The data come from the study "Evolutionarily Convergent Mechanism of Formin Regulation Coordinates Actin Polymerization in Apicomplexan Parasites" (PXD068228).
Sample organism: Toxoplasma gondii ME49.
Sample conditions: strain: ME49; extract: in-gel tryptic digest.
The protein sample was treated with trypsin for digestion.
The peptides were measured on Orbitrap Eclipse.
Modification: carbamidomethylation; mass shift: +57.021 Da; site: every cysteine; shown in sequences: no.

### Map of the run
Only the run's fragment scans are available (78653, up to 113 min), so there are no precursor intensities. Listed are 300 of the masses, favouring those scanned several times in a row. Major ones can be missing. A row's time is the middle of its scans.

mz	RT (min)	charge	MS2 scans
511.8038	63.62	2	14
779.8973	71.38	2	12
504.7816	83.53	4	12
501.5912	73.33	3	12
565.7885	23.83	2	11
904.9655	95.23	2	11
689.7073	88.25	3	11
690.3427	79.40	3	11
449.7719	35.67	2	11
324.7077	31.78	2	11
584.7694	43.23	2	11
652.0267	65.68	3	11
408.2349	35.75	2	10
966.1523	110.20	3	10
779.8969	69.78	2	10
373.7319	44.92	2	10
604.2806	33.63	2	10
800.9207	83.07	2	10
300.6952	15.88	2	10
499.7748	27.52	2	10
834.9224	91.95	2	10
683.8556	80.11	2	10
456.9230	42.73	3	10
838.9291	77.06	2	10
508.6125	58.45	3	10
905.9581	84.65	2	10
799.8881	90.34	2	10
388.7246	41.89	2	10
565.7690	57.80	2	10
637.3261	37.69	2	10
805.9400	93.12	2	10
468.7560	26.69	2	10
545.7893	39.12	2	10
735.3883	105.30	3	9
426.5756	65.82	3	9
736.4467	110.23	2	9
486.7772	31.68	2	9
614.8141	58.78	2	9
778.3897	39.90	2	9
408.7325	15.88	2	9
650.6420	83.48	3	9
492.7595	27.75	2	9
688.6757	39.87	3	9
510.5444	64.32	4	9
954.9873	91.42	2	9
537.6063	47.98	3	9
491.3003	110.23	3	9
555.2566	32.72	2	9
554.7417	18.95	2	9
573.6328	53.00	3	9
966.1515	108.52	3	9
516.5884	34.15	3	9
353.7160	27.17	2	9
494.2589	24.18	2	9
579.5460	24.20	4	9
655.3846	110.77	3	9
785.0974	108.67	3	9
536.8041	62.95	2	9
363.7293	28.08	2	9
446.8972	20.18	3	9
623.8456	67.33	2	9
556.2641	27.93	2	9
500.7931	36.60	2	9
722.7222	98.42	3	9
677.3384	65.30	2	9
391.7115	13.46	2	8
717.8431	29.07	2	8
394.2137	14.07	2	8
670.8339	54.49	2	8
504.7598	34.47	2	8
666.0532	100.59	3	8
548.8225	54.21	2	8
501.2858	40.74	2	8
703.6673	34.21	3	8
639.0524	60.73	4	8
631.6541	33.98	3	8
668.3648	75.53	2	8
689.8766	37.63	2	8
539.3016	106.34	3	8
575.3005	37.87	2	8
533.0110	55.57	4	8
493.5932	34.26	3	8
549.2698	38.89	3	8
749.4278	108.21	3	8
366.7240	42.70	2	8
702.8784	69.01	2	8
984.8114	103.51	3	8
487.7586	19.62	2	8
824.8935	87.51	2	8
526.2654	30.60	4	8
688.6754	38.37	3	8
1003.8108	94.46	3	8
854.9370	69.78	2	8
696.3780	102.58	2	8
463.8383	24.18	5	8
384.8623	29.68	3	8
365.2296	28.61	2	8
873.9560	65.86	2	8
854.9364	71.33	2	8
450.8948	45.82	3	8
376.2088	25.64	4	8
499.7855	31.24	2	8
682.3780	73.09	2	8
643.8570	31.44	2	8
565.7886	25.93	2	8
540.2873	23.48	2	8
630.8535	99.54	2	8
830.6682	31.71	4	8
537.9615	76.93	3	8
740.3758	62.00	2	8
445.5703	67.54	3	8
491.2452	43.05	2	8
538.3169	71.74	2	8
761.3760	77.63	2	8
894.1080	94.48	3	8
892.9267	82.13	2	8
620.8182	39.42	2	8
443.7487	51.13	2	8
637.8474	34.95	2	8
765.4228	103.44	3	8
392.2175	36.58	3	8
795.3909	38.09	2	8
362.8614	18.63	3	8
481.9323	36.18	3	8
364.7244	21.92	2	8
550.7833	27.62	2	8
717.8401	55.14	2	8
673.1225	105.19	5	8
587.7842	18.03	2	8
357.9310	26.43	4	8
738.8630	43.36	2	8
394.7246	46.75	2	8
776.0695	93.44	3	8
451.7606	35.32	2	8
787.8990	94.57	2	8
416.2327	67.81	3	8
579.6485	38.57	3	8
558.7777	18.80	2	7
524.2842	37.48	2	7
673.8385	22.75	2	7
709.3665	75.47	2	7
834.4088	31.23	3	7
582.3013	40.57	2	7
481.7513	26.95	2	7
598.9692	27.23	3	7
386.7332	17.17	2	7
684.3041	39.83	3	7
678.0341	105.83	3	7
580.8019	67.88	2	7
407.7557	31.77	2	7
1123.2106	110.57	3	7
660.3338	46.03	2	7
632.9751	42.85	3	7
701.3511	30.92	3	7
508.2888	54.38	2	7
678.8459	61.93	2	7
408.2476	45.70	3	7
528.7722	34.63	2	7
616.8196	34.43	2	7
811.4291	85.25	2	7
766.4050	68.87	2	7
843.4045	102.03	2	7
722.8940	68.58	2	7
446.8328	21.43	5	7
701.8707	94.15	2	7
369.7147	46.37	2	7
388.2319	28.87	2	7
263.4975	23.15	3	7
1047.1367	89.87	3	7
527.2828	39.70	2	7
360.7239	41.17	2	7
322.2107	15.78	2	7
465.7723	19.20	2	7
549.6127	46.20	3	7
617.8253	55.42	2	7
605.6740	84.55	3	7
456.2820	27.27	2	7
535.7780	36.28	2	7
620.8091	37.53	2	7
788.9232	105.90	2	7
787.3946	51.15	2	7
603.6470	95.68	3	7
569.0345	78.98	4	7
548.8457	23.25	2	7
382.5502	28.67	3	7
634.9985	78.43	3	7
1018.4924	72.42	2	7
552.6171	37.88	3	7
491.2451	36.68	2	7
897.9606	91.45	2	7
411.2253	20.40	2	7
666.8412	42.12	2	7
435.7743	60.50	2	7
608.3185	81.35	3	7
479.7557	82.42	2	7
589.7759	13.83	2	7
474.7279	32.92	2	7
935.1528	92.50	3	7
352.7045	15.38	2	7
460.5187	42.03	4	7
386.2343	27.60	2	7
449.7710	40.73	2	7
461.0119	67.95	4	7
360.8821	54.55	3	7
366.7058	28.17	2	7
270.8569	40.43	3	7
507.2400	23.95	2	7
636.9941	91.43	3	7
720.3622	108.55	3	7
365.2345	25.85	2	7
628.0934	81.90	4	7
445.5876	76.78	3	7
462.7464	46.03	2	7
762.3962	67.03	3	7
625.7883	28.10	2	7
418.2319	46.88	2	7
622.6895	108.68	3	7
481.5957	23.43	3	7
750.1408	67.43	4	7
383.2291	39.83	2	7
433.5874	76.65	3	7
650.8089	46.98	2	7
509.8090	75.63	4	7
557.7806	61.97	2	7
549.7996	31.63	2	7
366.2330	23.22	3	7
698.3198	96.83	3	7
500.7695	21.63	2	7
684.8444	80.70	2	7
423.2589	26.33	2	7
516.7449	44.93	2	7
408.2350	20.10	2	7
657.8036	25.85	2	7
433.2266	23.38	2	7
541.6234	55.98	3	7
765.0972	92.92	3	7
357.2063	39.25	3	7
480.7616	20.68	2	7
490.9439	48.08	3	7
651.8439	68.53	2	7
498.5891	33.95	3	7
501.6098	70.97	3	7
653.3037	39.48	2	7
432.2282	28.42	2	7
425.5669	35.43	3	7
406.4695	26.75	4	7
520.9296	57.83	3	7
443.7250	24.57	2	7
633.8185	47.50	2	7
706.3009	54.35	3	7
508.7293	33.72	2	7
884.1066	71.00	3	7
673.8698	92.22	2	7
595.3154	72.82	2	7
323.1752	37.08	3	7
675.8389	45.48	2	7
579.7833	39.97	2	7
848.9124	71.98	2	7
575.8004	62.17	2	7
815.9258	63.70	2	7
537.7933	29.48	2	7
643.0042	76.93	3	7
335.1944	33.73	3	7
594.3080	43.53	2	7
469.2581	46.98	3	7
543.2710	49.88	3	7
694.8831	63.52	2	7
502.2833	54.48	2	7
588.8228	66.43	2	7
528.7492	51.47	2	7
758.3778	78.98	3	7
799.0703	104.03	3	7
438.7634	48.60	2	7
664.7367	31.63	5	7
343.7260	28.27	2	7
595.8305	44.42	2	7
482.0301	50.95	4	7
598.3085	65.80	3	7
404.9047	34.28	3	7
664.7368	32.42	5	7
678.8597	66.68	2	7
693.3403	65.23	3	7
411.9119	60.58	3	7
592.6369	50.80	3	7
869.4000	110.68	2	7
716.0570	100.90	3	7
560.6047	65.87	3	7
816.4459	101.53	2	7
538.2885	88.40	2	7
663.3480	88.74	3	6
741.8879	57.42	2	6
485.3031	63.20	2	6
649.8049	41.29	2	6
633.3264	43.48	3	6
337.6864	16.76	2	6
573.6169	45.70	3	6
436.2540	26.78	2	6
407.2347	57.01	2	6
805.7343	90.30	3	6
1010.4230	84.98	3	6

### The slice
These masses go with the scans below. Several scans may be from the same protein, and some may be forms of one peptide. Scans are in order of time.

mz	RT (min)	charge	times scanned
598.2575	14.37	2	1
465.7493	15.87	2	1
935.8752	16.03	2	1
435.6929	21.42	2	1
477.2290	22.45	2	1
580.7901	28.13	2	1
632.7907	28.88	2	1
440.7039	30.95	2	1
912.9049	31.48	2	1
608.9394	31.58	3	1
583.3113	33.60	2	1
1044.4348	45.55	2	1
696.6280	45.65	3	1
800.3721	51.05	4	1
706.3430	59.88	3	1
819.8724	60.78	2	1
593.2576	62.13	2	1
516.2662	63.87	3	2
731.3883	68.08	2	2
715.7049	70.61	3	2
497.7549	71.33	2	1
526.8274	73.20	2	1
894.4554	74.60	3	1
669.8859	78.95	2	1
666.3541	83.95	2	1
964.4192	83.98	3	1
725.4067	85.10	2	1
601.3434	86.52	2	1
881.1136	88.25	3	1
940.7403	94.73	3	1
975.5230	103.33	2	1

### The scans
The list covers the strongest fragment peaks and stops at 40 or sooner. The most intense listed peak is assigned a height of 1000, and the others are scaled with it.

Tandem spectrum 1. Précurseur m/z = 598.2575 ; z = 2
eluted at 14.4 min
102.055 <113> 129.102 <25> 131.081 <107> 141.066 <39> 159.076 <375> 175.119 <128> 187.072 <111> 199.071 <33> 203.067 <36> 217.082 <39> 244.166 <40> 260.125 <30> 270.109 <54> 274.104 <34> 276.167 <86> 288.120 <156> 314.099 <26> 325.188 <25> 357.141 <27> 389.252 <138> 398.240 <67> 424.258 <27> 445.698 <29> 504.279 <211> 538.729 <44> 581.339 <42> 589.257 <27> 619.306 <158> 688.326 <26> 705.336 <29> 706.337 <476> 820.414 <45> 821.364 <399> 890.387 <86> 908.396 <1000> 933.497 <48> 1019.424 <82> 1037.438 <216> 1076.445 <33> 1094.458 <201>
Top hit: TGESDSDDLTR (99%)
Peak assignments: Imm-E at 102.06, a2 at 131.08, b2-H2O at 141.07, b2 at 159.08, y1 at 175.12, int GE at 187.07, int ES-H2O at 199.07, int SD at 203.07, int ES at 217.08, a3 at 260.13, b3-H2O at 270.11, int GES at 274.10, y2 at 276.17, b3 at 288.12, b4-H2O at 357.14, y3 at 389.25, y8-H2O^2+ at 445.70, y4 at 504.28, y10-H2O^2+ at 538.73, parent-H2O^2+ at 589.26, y5 at 619.31, y6-H2O at 688.33, y6 at 706.34, y7 at 821.36, y8-H2O at 890.39, y8 at 908.40, y9-H2O at 1019.42, y9 at 1037.44, y10-H2O at 1076.45, y10 at 1094.46

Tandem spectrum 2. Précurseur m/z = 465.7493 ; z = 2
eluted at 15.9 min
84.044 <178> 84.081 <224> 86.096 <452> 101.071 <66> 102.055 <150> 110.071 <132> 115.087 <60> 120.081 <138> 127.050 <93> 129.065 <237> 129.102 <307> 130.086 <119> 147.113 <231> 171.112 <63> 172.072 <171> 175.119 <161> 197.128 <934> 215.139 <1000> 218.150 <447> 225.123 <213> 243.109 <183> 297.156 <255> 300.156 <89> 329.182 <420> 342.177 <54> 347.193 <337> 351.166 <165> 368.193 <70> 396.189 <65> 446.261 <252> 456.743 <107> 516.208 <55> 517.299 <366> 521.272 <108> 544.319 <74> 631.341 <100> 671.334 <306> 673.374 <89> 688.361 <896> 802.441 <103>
Top hit: EIGNAVEAK (99%)
Peak assignments: Imm-E-H2O at 84.04, Imm-K-NH3 at 84.08, Imm-L/I at 86.10, a1 at 102.06, y1-H2O at 129.10, y1-NH3 at 130.09, y1 at 147.11, int IG at 171.11, int GN at 172.07, a2 at 215.14, y2 at 218.15, b2-H2O at 225.12, int GNA at 243.11, b3 at 300.16, y3-H2O at 329.18, int GNAV at 342.18, y3 at 347.19, b4-H2O at 396.19, y4 at 446.26, parent-H2O^2+ at 456.74, y5 at 517.30, y6 at 631.34, y7-NH3 at 671.33, y7 at 688.36

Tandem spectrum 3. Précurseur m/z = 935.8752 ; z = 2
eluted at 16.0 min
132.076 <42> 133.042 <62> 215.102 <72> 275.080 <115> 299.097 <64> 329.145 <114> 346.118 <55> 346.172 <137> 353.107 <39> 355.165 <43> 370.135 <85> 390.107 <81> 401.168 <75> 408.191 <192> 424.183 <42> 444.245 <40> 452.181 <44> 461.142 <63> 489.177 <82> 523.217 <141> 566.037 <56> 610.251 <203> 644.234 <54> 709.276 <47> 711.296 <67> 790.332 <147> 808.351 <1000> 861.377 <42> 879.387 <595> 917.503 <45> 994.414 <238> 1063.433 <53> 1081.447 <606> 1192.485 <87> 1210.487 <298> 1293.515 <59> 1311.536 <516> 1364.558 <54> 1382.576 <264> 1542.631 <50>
Top hit: VDNCATESDAPTSDCTK (99%)
Peak assignments: Imm-C(cam) at 133.04, b2 at 215.10, int NC at 275.08, b3 at 329.15, int NCA at 346.12, int DNC at 390.11, int PTSD at 401.17, y3 at 408.19, int DNCA at 461.14, b4 at 489.18, y4 at 523.22, y5 at 610.25, b6-NH3 at 644.23, y6 at 711.30, y7-H2O at 790.33, y7 at 808.35, y8-H2O at 861.38, y8 at 879.39, y9 at 994.41, y10-H2O at 1063.43, y10 at 1081.45, y11-H2O at 1192.49, y11 at 1210.49, y12-H2O at 1293.52, y12 at 1311.54, y13-H2O at 1364.56, y13 at 1382.58

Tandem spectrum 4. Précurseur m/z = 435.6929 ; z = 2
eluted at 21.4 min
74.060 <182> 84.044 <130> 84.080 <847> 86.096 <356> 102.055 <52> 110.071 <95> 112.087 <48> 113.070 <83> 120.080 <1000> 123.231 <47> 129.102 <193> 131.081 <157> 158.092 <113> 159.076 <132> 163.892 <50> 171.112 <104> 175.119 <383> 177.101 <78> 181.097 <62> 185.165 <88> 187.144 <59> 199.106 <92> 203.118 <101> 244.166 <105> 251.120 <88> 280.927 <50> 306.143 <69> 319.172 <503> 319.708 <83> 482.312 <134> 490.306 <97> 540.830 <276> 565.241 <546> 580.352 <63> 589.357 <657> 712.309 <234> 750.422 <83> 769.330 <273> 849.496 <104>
Top hit: TGFMDSGR (98%)
Peak assignments: a1 at 74.06, Imm-R-NH3 at 112.09, Imm-F at 120.08, a2 at 131.08, y1-NH3 at 158.09, b2 at 159.08, y1 at 175.12, b3 at 306.14, y3 at 319.17, y5 at 565.24, y6 at 712.31, y7 at 769.33

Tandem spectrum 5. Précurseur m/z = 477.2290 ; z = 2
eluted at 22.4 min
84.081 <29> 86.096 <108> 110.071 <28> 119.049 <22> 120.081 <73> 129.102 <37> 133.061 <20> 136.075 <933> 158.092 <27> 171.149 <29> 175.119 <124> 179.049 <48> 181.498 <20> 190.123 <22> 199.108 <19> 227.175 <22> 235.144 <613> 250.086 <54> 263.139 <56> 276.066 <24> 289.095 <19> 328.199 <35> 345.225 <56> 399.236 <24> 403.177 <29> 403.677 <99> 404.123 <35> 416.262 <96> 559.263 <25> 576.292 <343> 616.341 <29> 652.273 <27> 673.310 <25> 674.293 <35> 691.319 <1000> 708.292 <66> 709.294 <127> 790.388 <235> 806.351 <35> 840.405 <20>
Top hit: YVDCAGLR (99%)
Peak assignments: Imm-L/I at 86.10, Imm-Y at 136.08, y1-NH3 at 158.09, y1 at 175.12, a2 at 235.14, b2 at 263.14, int DC at 276.07, int CAG at 289.10, y3-NH3 at 328.20, y3 at 345.23, y4-NH3 at 399.24, int DCAG at 404.12, y4 at 416.26, y5-NH3 at 559.26, y5 at 576.29, y6-H2O at 673.31, y6-NH3 at 674.29, y6 at 691.32, y7 at 790.39

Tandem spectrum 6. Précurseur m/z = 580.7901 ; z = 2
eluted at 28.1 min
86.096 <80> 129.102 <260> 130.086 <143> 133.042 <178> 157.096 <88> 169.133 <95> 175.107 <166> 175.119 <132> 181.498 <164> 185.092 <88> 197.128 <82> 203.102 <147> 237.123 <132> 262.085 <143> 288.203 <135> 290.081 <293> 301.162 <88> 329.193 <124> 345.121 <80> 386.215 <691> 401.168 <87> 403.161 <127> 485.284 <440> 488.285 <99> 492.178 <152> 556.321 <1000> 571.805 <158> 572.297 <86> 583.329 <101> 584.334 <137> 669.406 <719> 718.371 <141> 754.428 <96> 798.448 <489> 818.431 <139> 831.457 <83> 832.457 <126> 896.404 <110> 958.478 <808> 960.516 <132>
Top hit: TTCEIAVGPGR (99%)
Peak assignments: Imm-L/I at 86.10, int VG-CO at 129.10, Imm-C(cam) at 133.04, int VG at 157.10, a2 at 175.11, y1 at 175.12, b2-H2O at 185.09, b2 at 203.10, int TC at 262.09, int CE at 290.08, y3 at 329.19, b3-H2O at 345.12, y4 at 386.22, y5 at 485.28, b4 at 492.18, y6 at 556.32, y7 at 669.41, y8 at 798.45, y9 at 958.48
Apparently also in the isolation window: GSRPGKPVQLTEAEIR, 3+, precursor 579.99. Ions: y2 at 288.20, b3 at 301.16, y4 at 488.29, b6 at 583.33, y6 at 718.37, y7 at 831.46

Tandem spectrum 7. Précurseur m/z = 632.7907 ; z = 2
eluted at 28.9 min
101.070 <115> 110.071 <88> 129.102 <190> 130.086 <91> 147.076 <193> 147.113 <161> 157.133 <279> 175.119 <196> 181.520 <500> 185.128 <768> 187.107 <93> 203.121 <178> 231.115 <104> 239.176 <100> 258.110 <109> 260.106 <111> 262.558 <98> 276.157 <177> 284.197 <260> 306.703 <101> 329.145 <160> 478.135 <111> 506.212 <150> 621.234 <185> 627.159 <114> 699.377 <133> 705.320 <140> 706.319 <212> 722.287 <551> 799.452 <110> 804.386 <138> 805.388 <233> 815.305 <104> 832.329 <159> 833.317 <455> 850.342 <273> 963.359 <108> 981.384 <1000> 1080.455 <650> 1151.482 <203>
Top hit: LAVMQTDDDEK (99%)
Peak assignments: Imm-Q at 101.07, y1-H2O at 129.10, y1-NH3 at 130.09, y1 at 147.11, a2 at 157.13, b2 at 185.13, int VM-CO at 203.12, int VM at 231.12, int MQ at 260.11, y2 at 276.16, b3 at 284.20, y4 at 506.21, y5 at 621.23, y6 at 722.29, y7-H2O at 832.33, y7-NH3 at 833.32, y7 at 850.34, y8-H2O at 963.36, y8 at 981.38, y9 at 1080.46, y10 at 1151.48

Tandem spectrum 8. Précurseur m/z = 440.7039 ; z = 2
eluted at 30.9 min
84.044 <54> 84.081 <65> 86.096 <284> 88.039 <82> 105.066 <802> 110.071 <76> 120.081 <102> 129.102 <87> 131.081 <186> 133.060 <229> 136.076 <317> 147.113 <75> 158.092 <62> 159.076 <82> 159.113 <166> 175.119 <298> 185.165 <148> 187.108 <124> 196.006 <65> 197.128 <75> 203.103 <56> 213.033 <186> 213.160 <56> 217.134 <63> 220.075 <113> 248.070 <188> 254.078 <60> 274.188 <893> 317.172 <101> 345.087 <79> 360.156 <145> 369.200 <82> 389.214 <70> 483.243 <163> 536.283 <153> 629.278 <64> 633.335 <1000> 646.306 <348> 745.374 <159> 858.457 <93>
Top hit: SCPFDVR (99%)
Peak assignments: Imm-D at 88.04, Imm-F at 120.08, y1-NH3 at 158.09, y1 at 175.12, a2 at 220.08, b2 at 248.07, y2 at 274.19, y5^2+ at 317.17, int PFD at 360.16, y3 at 389.21, y4 at 536.28, y5 at 633.34
Apparently also in the isolation window: DCSVLVYNGHR, 3+, precursor 440.54. Ions: y3 at 369.20, y4 at 483.24, y5 at 646.31, y6 at 745.37, y7 at 858.46

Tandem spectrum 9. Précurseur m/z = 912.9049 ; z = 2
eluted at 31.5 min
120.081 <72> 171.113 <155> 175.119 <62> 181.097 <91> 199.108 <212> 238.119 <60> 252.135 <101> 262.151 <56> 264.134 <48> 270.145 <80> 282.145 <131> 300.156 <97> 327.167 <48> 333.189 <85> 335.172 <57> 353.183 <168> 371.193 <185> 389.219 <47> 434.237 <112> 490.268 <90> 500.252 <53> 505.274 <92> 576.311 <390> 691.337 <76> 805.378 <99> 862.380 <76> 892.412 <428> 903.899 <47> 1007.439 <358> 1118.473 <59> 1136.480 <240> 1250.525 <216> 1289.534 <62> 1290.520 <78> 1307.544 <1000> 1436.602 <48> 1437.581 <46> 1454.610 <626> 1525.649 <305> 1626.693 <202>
Top hit: TPTAFGNEDSNDAATASR (99%)
Peak assignments: Imm-F at 120.08, a2 at 171.11, y1 at 175.12, b2-H2O at 181.10, b2 at 199.11, int PTA-H2O at 252.14, y2 at 262.15, int PTA at 270.15, b3-H2O at 282.15, b3 at 300.16, y3 at 333.19, b4-H2O at 353.18, b4 at 371.19, y4 at 434.24, b5-H2O at 500.25, y5 at 505.27, y6 at 576.31, y7 at 691.34, y8 at 805.38, y17^2+ at 862.38, y9 at 892.41, parent-H2O^2+ at 903.90, y10 at 1007.44, y11-H2O at 1118.47, y11 at 1136.48, y12 at 1250.53, y13-H2O at 1289.53, y13-NH3 at 1290.52, y13 at 1307.54, y14-H2O at 1436.60, y14-NH3 at 1437.58, y14 at 1454.61, y15 at 1525.65, y16 at 1626.69

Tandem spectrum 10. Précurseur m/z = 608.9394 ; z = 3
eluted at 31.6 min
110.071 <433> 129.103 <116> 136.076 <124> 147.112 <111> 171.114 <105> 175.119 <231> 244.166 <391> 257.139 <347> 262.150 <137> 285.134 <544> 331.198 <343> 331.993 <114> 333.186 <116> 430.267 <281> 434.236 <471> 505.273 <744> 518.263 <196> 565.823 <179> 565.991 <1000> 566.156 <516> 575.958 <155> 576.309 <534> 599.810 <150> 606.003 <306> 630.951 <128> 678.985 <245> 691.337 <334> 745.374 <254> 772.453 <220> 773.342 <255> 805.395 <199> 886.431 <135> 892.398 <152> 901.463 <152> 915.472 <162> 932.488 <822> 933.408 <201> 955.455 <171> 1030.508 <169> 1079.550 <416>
Same neutral mass as scan 9, in a different charge state and at about the same time. Shared peaks include scan 9's y2, y3, y4, y5, y6, y7, y8 and y9.
Top hit: TPTAFGNEDSNDAATASR (99%)
Peak assignments: a2 at 171.11, y1 at 175.12, y2 at 262.15, y3 at 333.19, y4 at 434.24, y5 at 505.27, b5 at 518.26, y6 at 576.31, y7 at 691.34, y8 at 805.40, y9 at 892.40, b9 at 933.41

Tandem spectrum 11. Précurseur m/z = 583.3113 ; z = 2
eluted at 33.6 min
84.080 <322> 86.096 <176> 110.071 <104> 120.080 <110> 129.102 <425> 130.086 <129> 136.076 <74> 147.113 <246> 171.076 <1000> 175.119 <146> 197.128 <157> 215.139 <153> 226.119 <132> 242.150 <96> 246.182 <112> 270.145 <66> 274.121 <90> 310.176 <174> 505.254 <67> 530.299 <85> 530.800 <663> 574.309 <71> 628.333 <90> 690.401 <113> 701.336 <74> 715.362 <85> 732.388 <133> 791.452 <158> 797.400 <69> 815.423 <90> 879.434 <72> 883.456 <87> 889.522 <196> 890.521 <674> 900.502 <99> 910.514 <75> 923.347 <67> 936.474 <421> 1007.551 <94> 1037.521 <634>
Top hit: KTGFNLCVAR (99%)
Peak assignments: Imm-K-NH3 at 84.08, Imm-L/I at 86.10, Imm-F at 120.08, y1 at 175.12, b3-NH3 at 270.15, y4 at 505.25, parent-H2O^2+ at 574.31, y6-NH3 at 715.36, y6 at 732.39, y8 at 936.47, y9 at 1037.52

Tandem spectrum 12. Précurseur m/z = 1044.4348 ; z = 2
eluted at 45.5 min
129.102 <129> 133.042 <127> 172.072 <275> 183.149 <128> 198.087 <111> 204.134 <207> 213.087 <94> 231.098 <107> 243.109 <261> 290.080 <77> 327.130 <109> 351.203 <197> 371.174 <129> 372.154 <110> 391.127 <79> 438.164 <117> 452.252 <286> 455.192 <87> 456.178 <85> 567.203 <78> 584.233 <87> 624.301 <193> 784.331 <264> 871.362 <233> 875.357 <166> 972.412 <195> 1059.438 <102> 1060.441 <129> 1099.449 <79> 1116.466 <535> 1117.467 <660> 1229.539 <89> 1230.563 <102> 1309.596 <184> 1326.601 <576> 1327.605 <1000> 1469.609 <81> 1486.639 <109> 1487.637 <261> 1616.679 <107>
Top hit: GNAETECPIGSTSCGDTFGK (99%)
Peak assignments: y1-H2O at 129.10, Imm-C(cam) at 133.04, b2 at 172.07, y2 at 204.13, int ET-H2O at 213.09, int ET at 231.10, b3 at 243.11, int EC at 290.08, y3 at 351.20, int CPI at 371.17, b4 at 372.15, int TEC at 391.13, y4 at 452.25, b5-H2O at 455.19, b5-NH3 at 456.18, b6-H2O at 584.23, y6 at 624.30, y7 at 784.33, y8 at 871.36, b9 at 972.41, y10 at 1059.44, y10 13C at 1060.44, b11 at 1116.47, b11 13C at 1117.47, y12 at 1229.54, y13 at 1326.60, y14-NH3 at 1469.61, y14 at 1486.64

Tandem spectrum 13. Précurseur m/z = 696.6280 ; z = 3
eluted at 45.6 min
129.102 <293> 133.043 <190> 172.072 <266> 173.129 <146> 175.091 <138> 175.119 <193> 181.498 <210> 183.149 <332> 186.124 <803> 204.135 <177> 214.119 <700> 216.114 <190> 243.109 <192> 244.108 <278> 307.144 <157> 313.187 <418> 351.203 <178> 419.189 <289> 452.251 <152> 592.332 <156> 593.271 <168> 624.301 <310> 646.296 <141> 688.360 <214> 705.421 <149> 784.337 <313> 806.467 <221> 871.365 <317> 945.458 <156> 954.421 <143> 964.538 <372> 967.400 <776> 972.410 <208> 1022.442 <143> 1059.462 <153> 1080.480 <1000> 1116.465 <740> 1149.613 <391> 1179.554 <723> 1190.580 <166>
The same neutral mass as scan 12, at another charge and at about the same time. The peaks in common include scan 12's b9, b11, y2, y3, y4, y6, y7 and y8.
Top hit: GNAETECPIGSTSCGDTFGK (99%)
Peak assignments: y1-H2O at 129.10, Imm-C(cam) at 133.04, b2 at 172.07, y2-H2O at 186.12, y2 at 204.14, b3 at 243.11, y3 at 351.20, y4 at 452.25, y6 at 624.30, y7 at 784.34, y8 at 871.37, b9 at 972.41, b11 at 1116.47

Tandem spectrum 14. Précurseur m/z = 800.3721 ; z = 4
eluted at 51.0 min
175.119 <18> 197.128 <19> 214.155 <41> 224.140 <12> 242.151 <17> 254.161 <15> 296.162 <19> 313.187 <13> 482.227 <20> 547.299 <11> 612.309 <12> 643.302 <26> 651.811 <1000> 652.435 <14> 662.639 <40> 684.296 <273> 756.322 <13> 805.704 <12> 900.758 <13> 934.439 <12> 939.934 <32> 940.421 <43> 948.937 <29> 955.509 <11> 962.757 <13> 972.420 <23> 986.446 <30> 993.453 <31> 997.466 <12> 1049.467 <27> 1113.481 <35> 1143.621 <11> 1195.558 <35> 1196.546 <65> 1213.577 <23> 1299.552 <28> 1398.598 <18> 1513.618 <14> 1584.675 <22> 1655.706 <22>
Top hit: TTWGGLDGNSEIAPWDIKWCSGHPQTER (60%)
Peak assignments: y1 at 175.12, y5-H2O at 612.31, y15-H2O^2+ at 939.93, y15-NH3^2+ at 940.42, y15^2+ at 948.94, b10-NH3 at 972.42

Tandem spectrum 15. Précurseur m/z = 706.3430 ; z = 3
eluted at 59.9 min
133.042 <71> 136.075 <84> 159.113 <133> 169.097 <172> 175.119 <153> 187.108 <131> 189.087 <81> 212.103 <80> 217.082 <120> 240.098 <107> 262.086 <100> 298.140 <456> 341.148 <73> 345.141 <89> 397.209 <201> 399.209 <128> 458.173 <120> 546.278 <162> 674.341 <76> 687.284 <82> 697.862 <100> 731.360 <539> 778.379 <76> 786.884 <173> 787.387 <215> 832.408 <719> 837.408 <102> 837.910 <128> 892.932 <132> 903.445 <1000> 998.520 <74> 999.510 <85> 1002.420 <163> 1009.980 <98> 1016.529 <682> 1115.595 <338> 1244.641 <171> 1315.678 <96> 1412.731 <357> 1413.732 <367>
Top hit: VSEQTCPAEVLATGQFSHR (99%)
Peak assignments: Imm-C(cam) at 133.04, a2 at 159.11, b2-H2O at 169.10, y1 at 175.12, b2 at 187.11, int SE-CO at 189.09, int SE at 217.08, int TC at 262.09, b3-H2O at 298.14, int SEQ at 345.14, int PAEV at 397.21, y3 at 399.21, int CPAE at 458.17, y4 at 546.28, y5 at 674.34, b6-H2O at 687.28, y13-H2O^2+ at 697.86, y6 at 731.36, y14^2+ at 786.88, y14^2+ 13C at 787.39, y7 at 832.41, y15^2+ at 837.41, y15^2+ 13C at 837.91, y16-NH3^2+ at 892.93, y8 at 903.45, y9-H2O at 998.52, y9-NH3 at 999.51, b9 at 1002.42, y9 at 1016.53, y10 at 1115.60, y11 at 1244.64, y12 at 1315.68, y13 at 1412.73, y13 13C at 1413.73

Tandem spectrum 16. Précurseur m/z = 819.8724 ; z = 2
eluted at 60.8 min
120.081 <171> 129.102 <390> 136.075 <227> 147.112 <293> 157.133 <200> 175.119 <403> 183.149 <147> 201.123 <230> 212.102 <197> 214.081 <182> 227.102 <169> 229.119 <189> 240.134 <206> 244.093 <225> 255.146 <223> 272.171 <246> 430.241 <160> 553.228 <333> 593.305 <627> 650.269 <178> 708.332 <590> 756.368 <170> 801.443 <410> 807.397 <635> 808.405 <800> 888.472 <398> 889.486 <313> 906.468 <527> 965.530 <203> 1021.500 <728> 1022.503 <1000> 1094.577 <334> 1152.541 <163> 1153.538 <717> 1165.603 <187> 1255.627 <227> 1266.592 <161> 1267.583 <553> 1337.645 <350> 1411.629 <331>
Top hit: IDGSNMDVVDYSAPR (99%)
Peak assignments: Imm-Y at 136.08, y1 at 175.12, a2 at 201.12, b2 at 229.12, y2-NH3 at 255.15, y2 at 272.17, y4 at 430.24, y5 at 593.31, y6 at 708.33, y7 at 807.40, y8 at 906.47, y9 at 1021.50, y10 at 1152.54, y11 at 1266.59

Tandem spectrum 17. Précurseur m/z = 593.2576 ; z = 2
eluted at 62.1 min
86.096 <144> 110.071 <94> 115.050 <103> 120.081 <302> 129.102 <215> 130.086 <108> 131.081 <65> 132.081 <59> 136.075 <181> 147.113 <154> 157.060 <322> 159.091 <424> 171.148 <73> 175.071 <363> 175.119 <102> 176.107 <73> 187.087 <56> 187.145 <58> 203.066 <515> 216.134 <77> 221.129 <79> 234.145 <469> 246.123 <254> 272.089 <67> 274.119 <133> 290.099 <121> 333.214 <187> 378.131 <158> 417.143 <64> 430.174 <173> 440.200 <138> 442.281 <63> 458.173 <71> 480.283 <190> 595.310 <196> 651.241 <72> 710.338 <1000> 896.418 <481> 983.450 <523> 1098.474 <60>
Top hit: SDSWDDFVSK (99%)
Peak assignments: Imm-F at 120.08, y1-H2O at 129.10, y1-NH3 at 130.09, y1 at 147.11, Imm-W at 159.09, a2 at 175.07, b2 at 203.07, y2-H2O at 216.13, y2 at 234.15, int SW-CO at 246.12, b3-H2O at 272.09, int SW at 274.12, b3 at 290.10, y3 at 333.21, int DDF at 378.13, int WDD at 417.14, y7-NH3^2+ at 440.20, b4-H2O at 458.17, y4 at 480.28, y5 at 595.31, y6 at 710.34, y7 at 896.42, y8 at 983.45, y9 at 1098.47

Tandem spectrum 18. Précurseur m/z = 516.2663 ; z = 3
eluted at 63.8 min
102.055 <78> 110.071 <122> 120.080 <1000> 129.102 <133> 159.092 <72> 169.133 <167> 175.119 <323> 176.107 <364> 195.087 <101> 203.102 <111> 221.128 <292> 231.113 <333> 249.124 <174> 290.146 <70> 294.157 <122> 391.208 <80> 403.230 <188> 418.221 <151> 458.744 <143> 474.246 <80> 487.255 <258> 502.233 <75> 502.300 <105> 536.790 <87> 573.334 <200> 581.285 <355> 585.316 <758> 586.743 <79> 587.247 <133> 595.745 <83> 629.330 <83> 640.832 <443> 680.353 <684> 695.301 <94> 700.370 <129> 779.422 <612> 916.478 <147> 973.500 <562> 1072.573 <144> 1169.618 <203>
Top hit: FTEPVGHVVYGWR (99%)
Peak assignments: Imm-E at 102.06, Imm-H at 110.07, Imm-F at 120.08, Imm-W at 159.09, y1 at 175.12, int GH at 195.09, a2 at 221.13, b2-H2O at 231.11, b2 at 249.12, int VGH at 294.16, int PVGH at 391.21, y3 at 418.22, y7^2+ at 458.74, y8^2+ at 487.26, y9^2+ at 536.79, y4 at 581.29, y10^2+ at 585.32, y11-H2O^2+ at 640.83, y5 at 680.35, y6 at 779.42, y7 at 916.48, y8 at 973.50, y9 at 1072.57, y10 at 1169.62

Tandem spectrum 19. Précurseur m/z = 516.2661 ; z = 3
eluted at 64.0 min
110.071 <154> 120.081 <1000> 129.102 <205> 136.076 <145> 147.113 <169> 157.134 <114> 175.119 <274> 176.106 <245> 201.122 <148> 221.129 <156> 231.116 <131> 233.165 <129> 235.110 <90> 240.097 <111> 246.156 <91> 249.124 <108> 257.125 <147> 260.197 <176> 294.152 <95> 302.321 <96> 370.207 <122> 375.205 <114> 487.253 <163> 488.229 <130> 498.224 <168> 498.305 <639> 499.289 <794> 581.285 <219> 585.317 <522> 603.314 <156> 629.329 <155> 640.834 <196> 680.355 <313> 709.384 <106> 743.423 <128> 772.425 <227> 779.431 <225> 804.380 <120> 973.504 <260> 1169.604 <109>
Same precursor as scan 18 and at about the same time. Recurring here: that scan's b2, y1, y4, y5, y6, y8, y8^2+ and y10^2+.
Top hit: FTEPVGHVVYGWR (99%)
Peak assignments: Imm-H at 110.07, Imm-F at 120.08, Imm-Y at 136.08, y1 at 175.12, a2 at 221.13, b2-H2O at 231.12, b2 at 249.12, y8^2+ at 487.25, y4 at 581.29, y10^2+ at 585.32, y11-H2O^2+ at 640.83, y5 at 680.36, y6 at 779.43, y8 at 973.50

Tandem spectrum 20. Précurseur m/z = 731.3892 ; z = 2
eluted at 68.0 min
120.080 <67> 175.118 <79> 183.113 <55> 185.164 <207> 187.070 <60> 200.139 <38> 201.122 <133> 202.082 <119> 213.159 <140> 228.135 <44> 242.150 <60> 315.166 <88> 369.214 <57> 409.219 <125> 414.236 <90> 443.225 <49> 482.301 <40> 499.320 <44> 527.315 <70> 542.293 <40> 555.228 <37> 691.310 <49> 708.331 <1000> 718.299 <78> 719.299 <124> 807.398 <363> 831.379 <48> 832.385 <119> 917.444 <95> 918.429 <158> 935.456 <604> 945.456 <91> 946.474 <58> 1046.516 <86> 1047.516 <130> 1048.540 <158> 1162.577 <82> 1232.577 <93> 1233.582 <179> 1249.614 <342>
Top hit: LVSNIQVPSDFSR (99%)
Peak assignments: Imm-F at 120.08, y1 at 175.12, a2 at 185.16, int NI-CO at 200.14, int SN at 202.08, b2 at 213.16, int NI at 228.14, int IQ at 242.15, int SNI at 315.17, y3 at 409.22, b4 at 414.24, int SNIQ at 443.23, a5 at 499.32, b5 at 527.32, y6 at 708.33, y7 at 807.40, y8-H2O at 917.44, y8-NH3 at 918.43, y8 at 935.46, y9 at 1048.54, y10 at 1162.58, y11-NH3 at 1232.58, y11 at 1249.61

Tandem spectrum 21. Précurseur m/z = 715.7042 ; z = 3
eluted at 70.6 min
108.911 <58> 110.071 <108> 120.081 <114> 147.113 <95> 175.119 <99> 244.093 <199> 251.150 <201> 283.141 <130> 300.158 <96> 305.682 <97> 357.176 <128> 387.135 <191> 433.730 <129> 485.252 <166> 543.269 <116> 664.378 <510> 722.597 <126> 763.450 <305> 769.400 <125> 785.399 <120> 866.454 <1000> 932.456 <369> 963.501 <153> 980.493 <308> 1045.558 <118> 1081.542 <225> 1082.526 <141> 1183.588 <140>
Top hit: LHGATLAVEATTNPNAVFYR (90%)
Peak assignments: Imm-H at 110.07, Imm-F at 120.08, y1 at 175.12, b2 at 251.15, int PNA at 283.14, int AVE at 300.16, y7^2+ at 433.73, y3 at 485.25, b7 at 664.38, b8 at 763.45, y6 at 769.40, y7 at 866.45, y8 at 980.49, y9 at 1081.54

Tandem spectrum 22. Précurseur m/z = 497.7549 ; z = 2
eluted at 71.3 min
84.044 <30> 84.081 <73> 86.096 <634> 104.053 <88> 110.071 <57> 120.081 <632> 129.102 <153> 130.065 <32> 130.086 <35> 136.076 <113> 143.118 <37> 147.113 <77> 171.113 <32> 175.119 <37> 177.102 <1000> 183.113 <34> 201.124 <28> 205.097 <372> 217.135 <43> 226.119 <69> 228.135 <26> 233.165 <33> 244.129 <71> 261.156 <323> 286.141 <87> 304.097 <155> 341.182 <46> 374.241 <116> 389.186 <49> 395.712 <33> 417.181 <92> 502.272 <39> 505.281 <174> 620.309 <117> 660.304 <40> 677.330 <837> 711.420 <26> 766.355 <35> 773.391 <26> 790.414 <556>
Top hit: GFLGDMLNK (99%)
Peak assignments: Imm-K-NH3 at 84.08, Imm-L/I at 86.10, Imm-M at 104.05, Imm-F at 120.08, y1-H2O at 129.10, y1-NH3 at 130.09, int LG-CO at 143.12, y1 at 147.11, int LG at 171.11, a2 at 177.10, b2 at 205.10, int LN at 228.14, y2-NH3 at 244.13, y2 at 261.16, int LGD at 286.14, int GDM at 304.10, y3 at 374.24, y7^2+ at 395.71, int LGDM at 417.18, y4 at 505.28, y5 at 620.31, y6-NH3 at 660.30, y6 at 677.33, y7-NH3 at 773.39, y7 at 790.41

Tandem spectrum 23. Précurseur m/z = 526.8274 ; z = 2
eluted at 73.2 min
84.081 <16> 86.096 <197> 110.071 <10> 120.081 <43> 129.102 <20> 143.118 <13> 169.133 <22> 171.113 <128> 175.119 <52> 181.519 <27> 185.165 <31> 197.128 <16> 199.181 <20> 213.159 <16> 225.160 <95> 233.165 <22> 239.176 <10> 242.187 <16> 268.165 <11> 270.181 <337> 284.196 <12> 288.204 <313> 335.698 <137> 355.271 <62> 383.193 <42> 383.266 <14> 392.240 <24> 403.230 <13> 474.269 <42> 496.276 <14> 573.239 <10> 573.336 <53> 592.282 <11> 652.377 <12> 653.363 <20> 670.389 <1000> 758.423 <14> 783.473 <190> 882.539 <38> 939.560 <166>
Top hit: IGVLPVADIR (99%)
Peak assignments: Imm-L/I at 86.10, a2 at 143.12, int PV-CO at 169.13, b2 at 171.11, y1 at 175.12, int VL-CO at 185.17, int PV at 197.13, int VL at 213.16, a3 at 242.19, int PVA at 268.17, b3 at 270.18, y2 at 288.20, y6^2+ at 335.70, a4 at 355.27, int PVAD at 383.19, b4 at 383.27, y7^2+ at 392.24, y3 at 403.23, y4 at 474.27, int PVADI at 496.28, y5 at 573.34, y6-H2O at 652.38, y6-NH3 at 653.36, y6 at 670.39, y7 at 783.47, y8 at 882.54, y9 at 939.56

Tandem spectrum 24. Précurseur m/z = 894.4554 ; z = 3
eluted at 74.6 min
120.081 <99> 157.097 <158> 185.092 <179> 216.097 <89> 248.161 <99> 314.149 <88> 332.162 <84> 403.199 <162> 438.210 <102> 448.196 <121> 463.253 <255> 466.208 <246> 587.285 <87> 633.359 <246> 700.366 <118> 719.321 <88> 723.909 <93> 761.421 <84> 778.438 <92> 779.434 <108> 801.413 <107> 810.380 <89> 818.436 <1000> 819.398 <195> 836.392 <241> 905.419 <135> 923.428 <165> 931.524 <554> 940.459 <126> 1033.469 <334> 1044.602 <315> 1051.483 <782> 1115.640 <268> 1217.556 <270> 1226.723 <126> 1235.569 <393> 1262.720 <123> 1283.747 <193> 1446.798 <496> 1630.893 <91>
Top hit: SGPSHPSSVSQPSPSFALLGQGLSQTK (99%)
Peak assignments: Imm-F at 120.08, int PS-CO at 157.10, int PS at 185.09, int SQ at 216.10, y2 at 248.16, int PSF-H2O at 314.15, int PSF at 332.16, int PSFA at 403.20, a5 at 438.21, b5-H2O at 448.20, y4 at 463.25, b5 at 466.21, int PSPSFA at 587.29, y6 at 633.36, b8-H2O at 719.32, y14^2+ at 723.91, y7 at 761.42, y8-NH3 at 801.41, b17-H2O^2+ at 810.38, y8 at 818.44, b17^2+ at 819.40, b9 at 836.39, b10-H2O at 905.42, b10 at 923.43, y9 at 931.52, b11-H2O at 1033.47, y10 at 1044.60, b11 at 1051.48, y11 at 1115.64, b13-H2O at 1217.56, b13 at 1235.57, y12 at 1262.72, y14 at 1446.80, y16 at 1630.89

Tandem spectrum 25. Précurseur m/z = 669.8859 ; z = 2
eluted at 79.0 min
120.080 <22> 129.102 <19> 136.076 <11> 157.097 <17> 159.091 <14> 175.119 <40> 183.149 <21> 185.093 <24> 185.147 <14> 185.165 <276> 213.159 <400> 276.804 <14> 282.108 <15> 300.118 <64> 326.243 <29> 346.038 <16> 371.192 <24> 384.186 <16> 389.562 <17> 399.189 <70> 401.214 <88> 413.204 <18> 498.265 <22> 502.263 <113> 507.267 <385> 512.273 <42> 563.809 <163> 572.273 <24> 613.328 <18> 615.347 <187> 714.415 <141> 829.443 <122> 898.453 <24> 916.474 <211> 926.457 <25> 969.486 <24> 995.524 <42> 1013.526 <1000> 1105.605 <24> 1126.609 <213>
Top hit: LVLPSDVLTPER (99%)
Peak assignments: int PS-CO at 157.10, y1 at 175.12, int PS at 185.09, a2 at 185.17, b2 at 213.16, int PSD-H2O at 282.11, int PSD at 300.12, b3 at 326.24, y3-NH3 at 384.19, int PSDV at 399.19, y3 at 401.21, int LPSD at 413.20, y9-H2O^2+ at 498.27, y4 at 502.26, y9^2+ at 507.27, int PSDVL at 512.27, y10^2+ at 563.81, y5 at 615.35, y6 at 714.42, y7 at 829.44, y8 at 916.47, y9-H2O at 995.52, y9 at 1013.53, y10 at 1126.61

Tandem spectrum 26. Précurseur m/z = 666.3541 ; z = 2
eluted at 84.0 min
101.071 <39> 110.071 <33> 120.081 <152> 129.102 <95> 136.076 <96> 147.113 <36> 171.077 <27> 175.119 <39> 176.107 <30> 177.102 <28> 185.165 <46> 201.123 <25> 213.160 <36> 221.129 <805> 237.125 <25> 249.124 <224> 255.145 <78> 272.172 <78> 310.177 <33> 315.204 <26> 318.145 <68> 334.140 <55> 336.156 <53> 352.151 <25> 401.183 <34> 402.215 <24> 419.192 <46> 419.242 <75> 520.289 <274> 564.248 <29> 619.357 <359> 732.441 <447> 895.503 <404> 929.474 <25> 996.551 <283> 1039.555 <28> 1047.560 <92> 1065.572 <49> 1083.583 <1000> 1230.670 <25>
Top hit: TFSTYLVTFPR (99%)
Peak assignments: Imm-F at 120.08, Imm-Y at 136.08, y1 at 175.12, int LV-CO at 185.17, int VT at 201.12, int LV at 213.16, a2 at 221.13, b2 at 249.12, y2-NH3 at 255.15, y2 at 272.17, b3-H2O at 318.15, int STY-H2O at 334.14, b3 at 336.16, int STY at 352.15, y3-NH3 at 402.22, b4-H2O at 419.19, y3 at 419.24, y4 at 520.29, y5 at 619.36, y6 at 732.44, y7 at 895.50, y8 at 996.55, y9-H2O at 1065.57, y9 at 1083.58

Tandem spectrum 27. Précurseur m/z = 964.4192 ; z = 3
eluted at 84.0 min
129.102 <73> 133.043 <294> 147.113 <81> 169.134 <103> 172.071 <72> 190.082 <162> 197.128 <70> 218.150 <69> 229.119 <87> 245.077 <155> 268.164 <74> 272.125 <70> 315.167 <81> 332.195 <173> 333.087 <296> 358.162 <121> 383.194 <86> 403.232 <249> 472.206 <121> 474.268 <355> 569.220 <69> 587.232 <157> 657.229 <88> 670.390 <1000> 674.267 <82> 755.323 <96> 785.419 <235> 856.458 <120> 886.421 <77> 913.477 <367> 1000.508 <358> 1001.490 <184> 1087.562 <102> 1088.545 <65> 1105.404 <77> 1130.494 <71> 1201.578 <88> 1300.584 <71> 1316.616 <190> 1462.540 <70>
Top hit: DGCPSSAEDSVLDEIDNSSGADPVAANAK (99%)
Peak assignments: y1-H2O at 129.10, Imm-C(cam) at 133.04, y1 at 147.11, int PV-CO at 169.13, int PV at 197.13, y2 at 218.15, int LD at 229.12, int ED at 245.08, int PVA at 268.16, int PSS at 272.13, y3-NH3 at 315.17, y3 at 332.20, b3 at 333.09, int LDE at 358.16, int ADPV at 383.19, y4 at 403.23, int EIDN at 472.21, y5 at 474.27, int PSSAED at 587.23, b7-H2O at 657.23, y7 at 670.39, y8 at 785.42, y9 at 856.46, y10 at 913.48, y11 at 1000.51, b11 at 1105.40, y13 at 1201.58, y14 at 1316.62

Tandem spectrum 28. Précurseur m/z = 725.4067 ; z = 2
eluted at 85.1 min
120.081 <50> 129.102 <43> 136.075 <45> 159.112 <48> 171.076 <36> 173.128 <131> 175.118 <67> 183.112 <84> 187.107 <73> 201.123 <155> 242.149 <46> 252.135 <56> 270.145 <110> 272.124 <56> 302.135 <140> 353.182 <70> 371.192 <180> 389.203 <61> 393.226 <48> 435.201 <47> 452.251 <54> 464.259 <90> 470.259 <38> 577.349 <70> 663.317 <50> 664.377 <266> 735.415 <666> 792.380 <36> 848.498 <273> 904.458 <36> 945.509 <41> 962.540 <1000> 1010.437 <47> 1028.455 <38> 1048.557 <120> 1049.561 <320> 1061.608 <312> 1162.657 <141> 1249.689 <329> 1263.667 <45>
Top hit: VTSTVNLASLAAFR (99%)
Peak assignments: Imm-F at 120.08, a2 at 173.13, y1 at 175.12, b2-H2O at 183.11, b2 at 201.12, b3-H2O at 270.15, b4-H2O at 371.19, b4 at 389.20, y3 at 393.23, y4 at 464.26, b5-H2O at 470.26, y5 at 577.35, y6 at 664.38, y7 at 735.42, y8 at 848.50, y9-NH3 at 945.51, y9 at 962.54, y10 at 1061.61, y11 at 1162.66, y12 at 1249.69

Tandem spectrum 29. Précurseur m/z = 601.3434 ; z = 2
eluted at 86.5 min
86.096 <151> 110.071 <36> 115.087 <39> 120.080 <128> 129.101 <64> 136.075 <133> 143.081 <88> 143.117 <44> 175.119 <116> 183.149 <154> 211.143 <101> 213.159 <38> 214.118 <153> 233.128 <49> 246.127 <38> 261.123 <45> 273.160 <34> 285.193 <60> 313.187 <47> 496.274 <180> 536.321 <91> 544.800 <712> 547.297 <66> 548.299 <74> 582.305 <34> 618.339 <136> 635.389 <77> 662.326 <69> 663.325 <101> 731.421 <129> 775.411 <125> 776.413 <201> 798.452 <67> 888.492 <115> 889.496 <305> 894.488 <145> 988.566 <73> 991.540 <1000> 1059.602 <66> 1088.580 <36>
Top hit: LPPYIGCLLR (99%)
Peak assignments: Imm-L/I at 86.10, Imm-Y at 136.08, y1 at 175.12, a2 at 183.15, b2 at 211.14, int PY-CO at 233.13, int PY at 261.12, y8^2+ at 496.27, y9^2+ at 544.80, y5 at 618.34, y6 at 731.42, y7 at 894.49, y8 at 991.54, y9 at 1088.58

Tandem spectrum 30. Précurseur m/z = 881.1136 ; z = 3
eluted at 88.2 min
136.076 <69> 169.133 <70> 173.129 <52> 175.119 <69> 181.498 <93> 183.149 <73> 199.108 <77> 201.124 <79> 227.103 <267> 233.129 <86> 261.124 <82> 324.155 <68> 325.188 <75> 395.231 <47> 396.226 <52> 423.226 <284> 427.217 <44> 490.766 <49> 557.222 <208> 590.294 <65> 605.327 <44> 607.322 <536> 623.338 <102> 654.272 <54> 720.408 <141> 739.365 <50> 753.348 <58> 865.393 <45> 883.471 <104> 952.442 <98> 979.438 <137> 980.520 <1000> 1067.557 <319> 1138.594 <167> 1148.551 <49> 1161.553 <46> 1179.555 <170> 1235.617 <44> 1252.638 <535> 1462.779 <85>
Top hit: VTPEPVPSEENPINASPYLPSTFR (99%)
Peak assignments: Imm-Y at 136.08, a2 at 173.13, y1 at 175.12, int TP at 199.11, b2 at 201.12, int PE at 227.10, int PY-CO at 233.13, int PY at 261.12, int PEP at 324.16, int NPI at 325.19, int PINA at 396.23, int PEPV at 423.23, b4 at 427.22, y8^2+ at 490.77, int PSEEN at 557.22, y5-NH3 at 590.29, b6-H2O at 605.33, y5 at 607.32, b6 at 623.34, int PSEENP at 654.27, y6 at 720.41, y7 at 883.47, y8 at 980.52, y9 at 1067.56, y10 at 1138.59, b11-H2O at 1161.55, b11 at 1179.56, y11-NH3 at 1235.62, y11 at 1252.64, y13 at 1462.78

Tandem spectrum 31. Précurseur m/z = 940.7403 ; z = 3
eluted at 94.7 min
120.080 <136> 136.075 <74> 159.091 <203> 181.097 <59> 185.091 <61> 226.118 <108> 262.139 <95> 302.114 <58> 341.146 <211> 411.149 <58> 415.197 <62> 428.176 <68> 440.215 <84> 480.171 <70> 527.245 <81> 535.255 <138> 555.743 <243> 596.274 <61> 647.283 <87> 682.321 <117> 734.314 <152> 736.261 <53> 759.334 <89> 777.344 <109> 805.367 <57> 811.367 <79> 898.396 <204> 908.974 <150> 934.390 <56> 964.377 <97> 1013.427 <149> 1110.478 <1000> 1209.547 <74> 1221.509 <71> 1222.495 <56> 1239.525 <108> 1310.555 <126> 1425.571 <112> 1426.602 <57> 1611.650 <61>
Top hit: YSSPQDVSPTFWDAEPDSEFCLDK (99%)
Peak assignments: Imm-F at 120.08, Imm-Y at 136.08, Imm-W at 159.09, int SP at 185.09, int PQ at 226.12, y2 at 262.14, int WD at 302.11, int PQD at 341.15, int SPQD at 428.18, int PQDV at 440.22, int PQDVS at 527.25, y4 at 535.26, y9^2+ at 555.74, int PTFWD at 647.28, y5 at 682.32, int PDSEFC at 736.26, b7-H2O at 759.33, b7 at 777.34, y6 at 811.37, y7 at 898.40, y8 at 1013.43, y9 at 1110.48, b11 at 1209.55, y10-H2O at 1221.51, y10-NH3 at 1222.50, y10 at 1239.53, y11 at 1310.56, y12 at 1425.57, y13 at 1611.65

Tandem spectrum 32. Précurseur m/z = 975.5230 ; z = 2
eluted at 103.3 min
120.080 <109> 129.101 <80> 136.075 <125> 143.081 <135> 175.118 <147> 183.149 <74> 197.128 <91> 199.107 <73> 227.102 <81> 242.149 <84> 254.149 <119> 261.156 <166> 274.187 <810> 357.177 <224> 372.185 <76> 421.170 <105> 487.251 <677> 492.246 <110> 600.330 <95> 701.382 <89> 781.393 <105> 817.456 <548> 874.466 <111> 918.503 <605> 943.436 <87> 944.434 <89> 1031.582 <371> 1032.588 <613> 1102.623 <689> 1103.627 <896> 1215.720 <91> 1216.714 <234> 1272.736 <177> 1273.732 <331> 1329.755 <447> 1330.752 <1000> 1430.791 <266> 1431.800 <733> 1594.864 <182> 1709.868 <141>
Top hit: AAVDYTGGLAITPAFLDVR (99%)
Peak assignments: Imm-F at 120.08, Imm-Y at 136.08, b2 at 143.08, y1 at 175.12, int TP at 199.11, b3 at 242.15, y2 at 274.19, b4 at 357.18, y3-NH3 at 372.19, y7 at 817.46, y8 at 918.50, y9 at 1031.58, y10 at 1102.62, y10 13C at 1103.63, y12 at 1272.74, y13 at 1329.76, y14 at 1430.79

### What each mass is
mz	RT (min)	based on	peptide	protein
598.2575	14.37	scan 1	TGESDSDDLTR	TGRH88_015880
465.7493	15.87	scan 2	EIGNAVEAK	TGRH88_015880
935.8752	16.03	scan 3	VDNCATESDAPTSDCTK	TGRH88_015880
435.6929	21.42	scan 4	TGFMDSGR	TGRH88_015880
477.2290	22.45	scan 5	YVDCAGLR	TGRH88_015880
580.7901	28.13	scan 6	TTCEIAVGPGR	TGRH88_015880
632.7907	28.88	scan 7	LAVMQTDDDEK	TGRH88_015880
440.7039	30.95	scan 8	SCPFDVR	TGRH88_015880
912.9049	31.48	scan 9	TPTAFGNEDSNDAATASR	TGRH88_015880
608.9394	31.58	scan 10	TPTAFGNEDSNDAATASR	TGRH88_015880
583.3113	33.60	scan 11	KTGFNLCVAR	TGRH88_015880
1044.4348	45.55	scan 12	GNAETECPIGSTSCGDTFGK	TGRH88_015880
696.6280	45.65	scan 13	GNAETECPIGSTSCGDTFGK	TGRH88_015880
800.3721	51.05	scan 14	TTWGGLDGNSEIAPWDIKWCSGHPQTER (uncertain)	TGRH88_015880, if the peptide is right
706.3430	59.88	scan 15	VSEQTCPAEVLATGQFSHR	TGRH88_015880
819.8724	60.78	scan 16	IDGSNMDVVDYSAPR	TGRH88_015880
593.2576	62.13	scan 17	SDSWDDFVSK	TGRH88_015880
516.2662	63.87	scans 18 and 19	FTEPVGHVVYGWR	TGRH88_015880
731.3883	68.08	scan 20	LVSNIQVPSDFSR	TGRH88_015880
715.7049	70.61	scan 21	LHGATLAVEATTNPNAVFYR	TGRH88_015880
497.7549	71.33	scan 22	GFLGDMLNK	TGRH88_015880
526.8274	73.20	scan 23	IGVLPVADIR	TGRH88_015880
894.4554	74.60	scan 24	SGPSHPSSVSQPSPSFALLGQGLSQTK	TGRH88_015880
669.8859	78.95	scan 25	LVLPSDVLTPER	TGRH88_015880
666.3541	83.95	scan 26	TFSTYLVTFPR	TGRH88_015880
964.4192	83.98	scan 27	DGCPSSAEDSVLDEIDNSSGADPVAANAK	TGRH88_015880
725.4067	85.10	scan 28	VTSTVNLASLAAFR	TGRH88_015880
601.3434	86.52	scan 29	LPPYIGCLLR	TGRH88_015880
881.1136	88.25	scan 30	VTPEPVPSEENPINASPYLPSTFR	TGRH88_015880
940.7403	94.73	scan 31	YSSPQDVSPTFWDAEPDSEFCLDK	TGRH88_015880
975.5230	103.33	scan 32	AAVDYTGGLAITPAFLDVR	TGRH88_015880

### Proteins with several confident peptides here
- Scans 1, 2, 3, 4, 5, 6, 7, 8, 9, 10, 11, 12, 13, 15, 16, 17, 18, 19, 20, 21, 22, 23, 24, 25, 26, 27, 28, 29, 30, 31 and 32: 28 peptides of Cysteine repeat modular protein B (TGRH88_015880, A0A7J6KC99). These scans cover residues 322-330, 424-447, 455-464, 614-623, 638-647, 757-780, 808-834, 887-894, 941-950, 1006-1019, 1118-1124, 1205-1213, 1321-1331, 1357-1380, 1386-1414, 1455-1474, 1559-1585, 1645-1688, 1832-1861, 1895-1906, 1931-1947, 1979-1993 and 2163-2180 of its 7603 residues. Scan 14 may belong here too.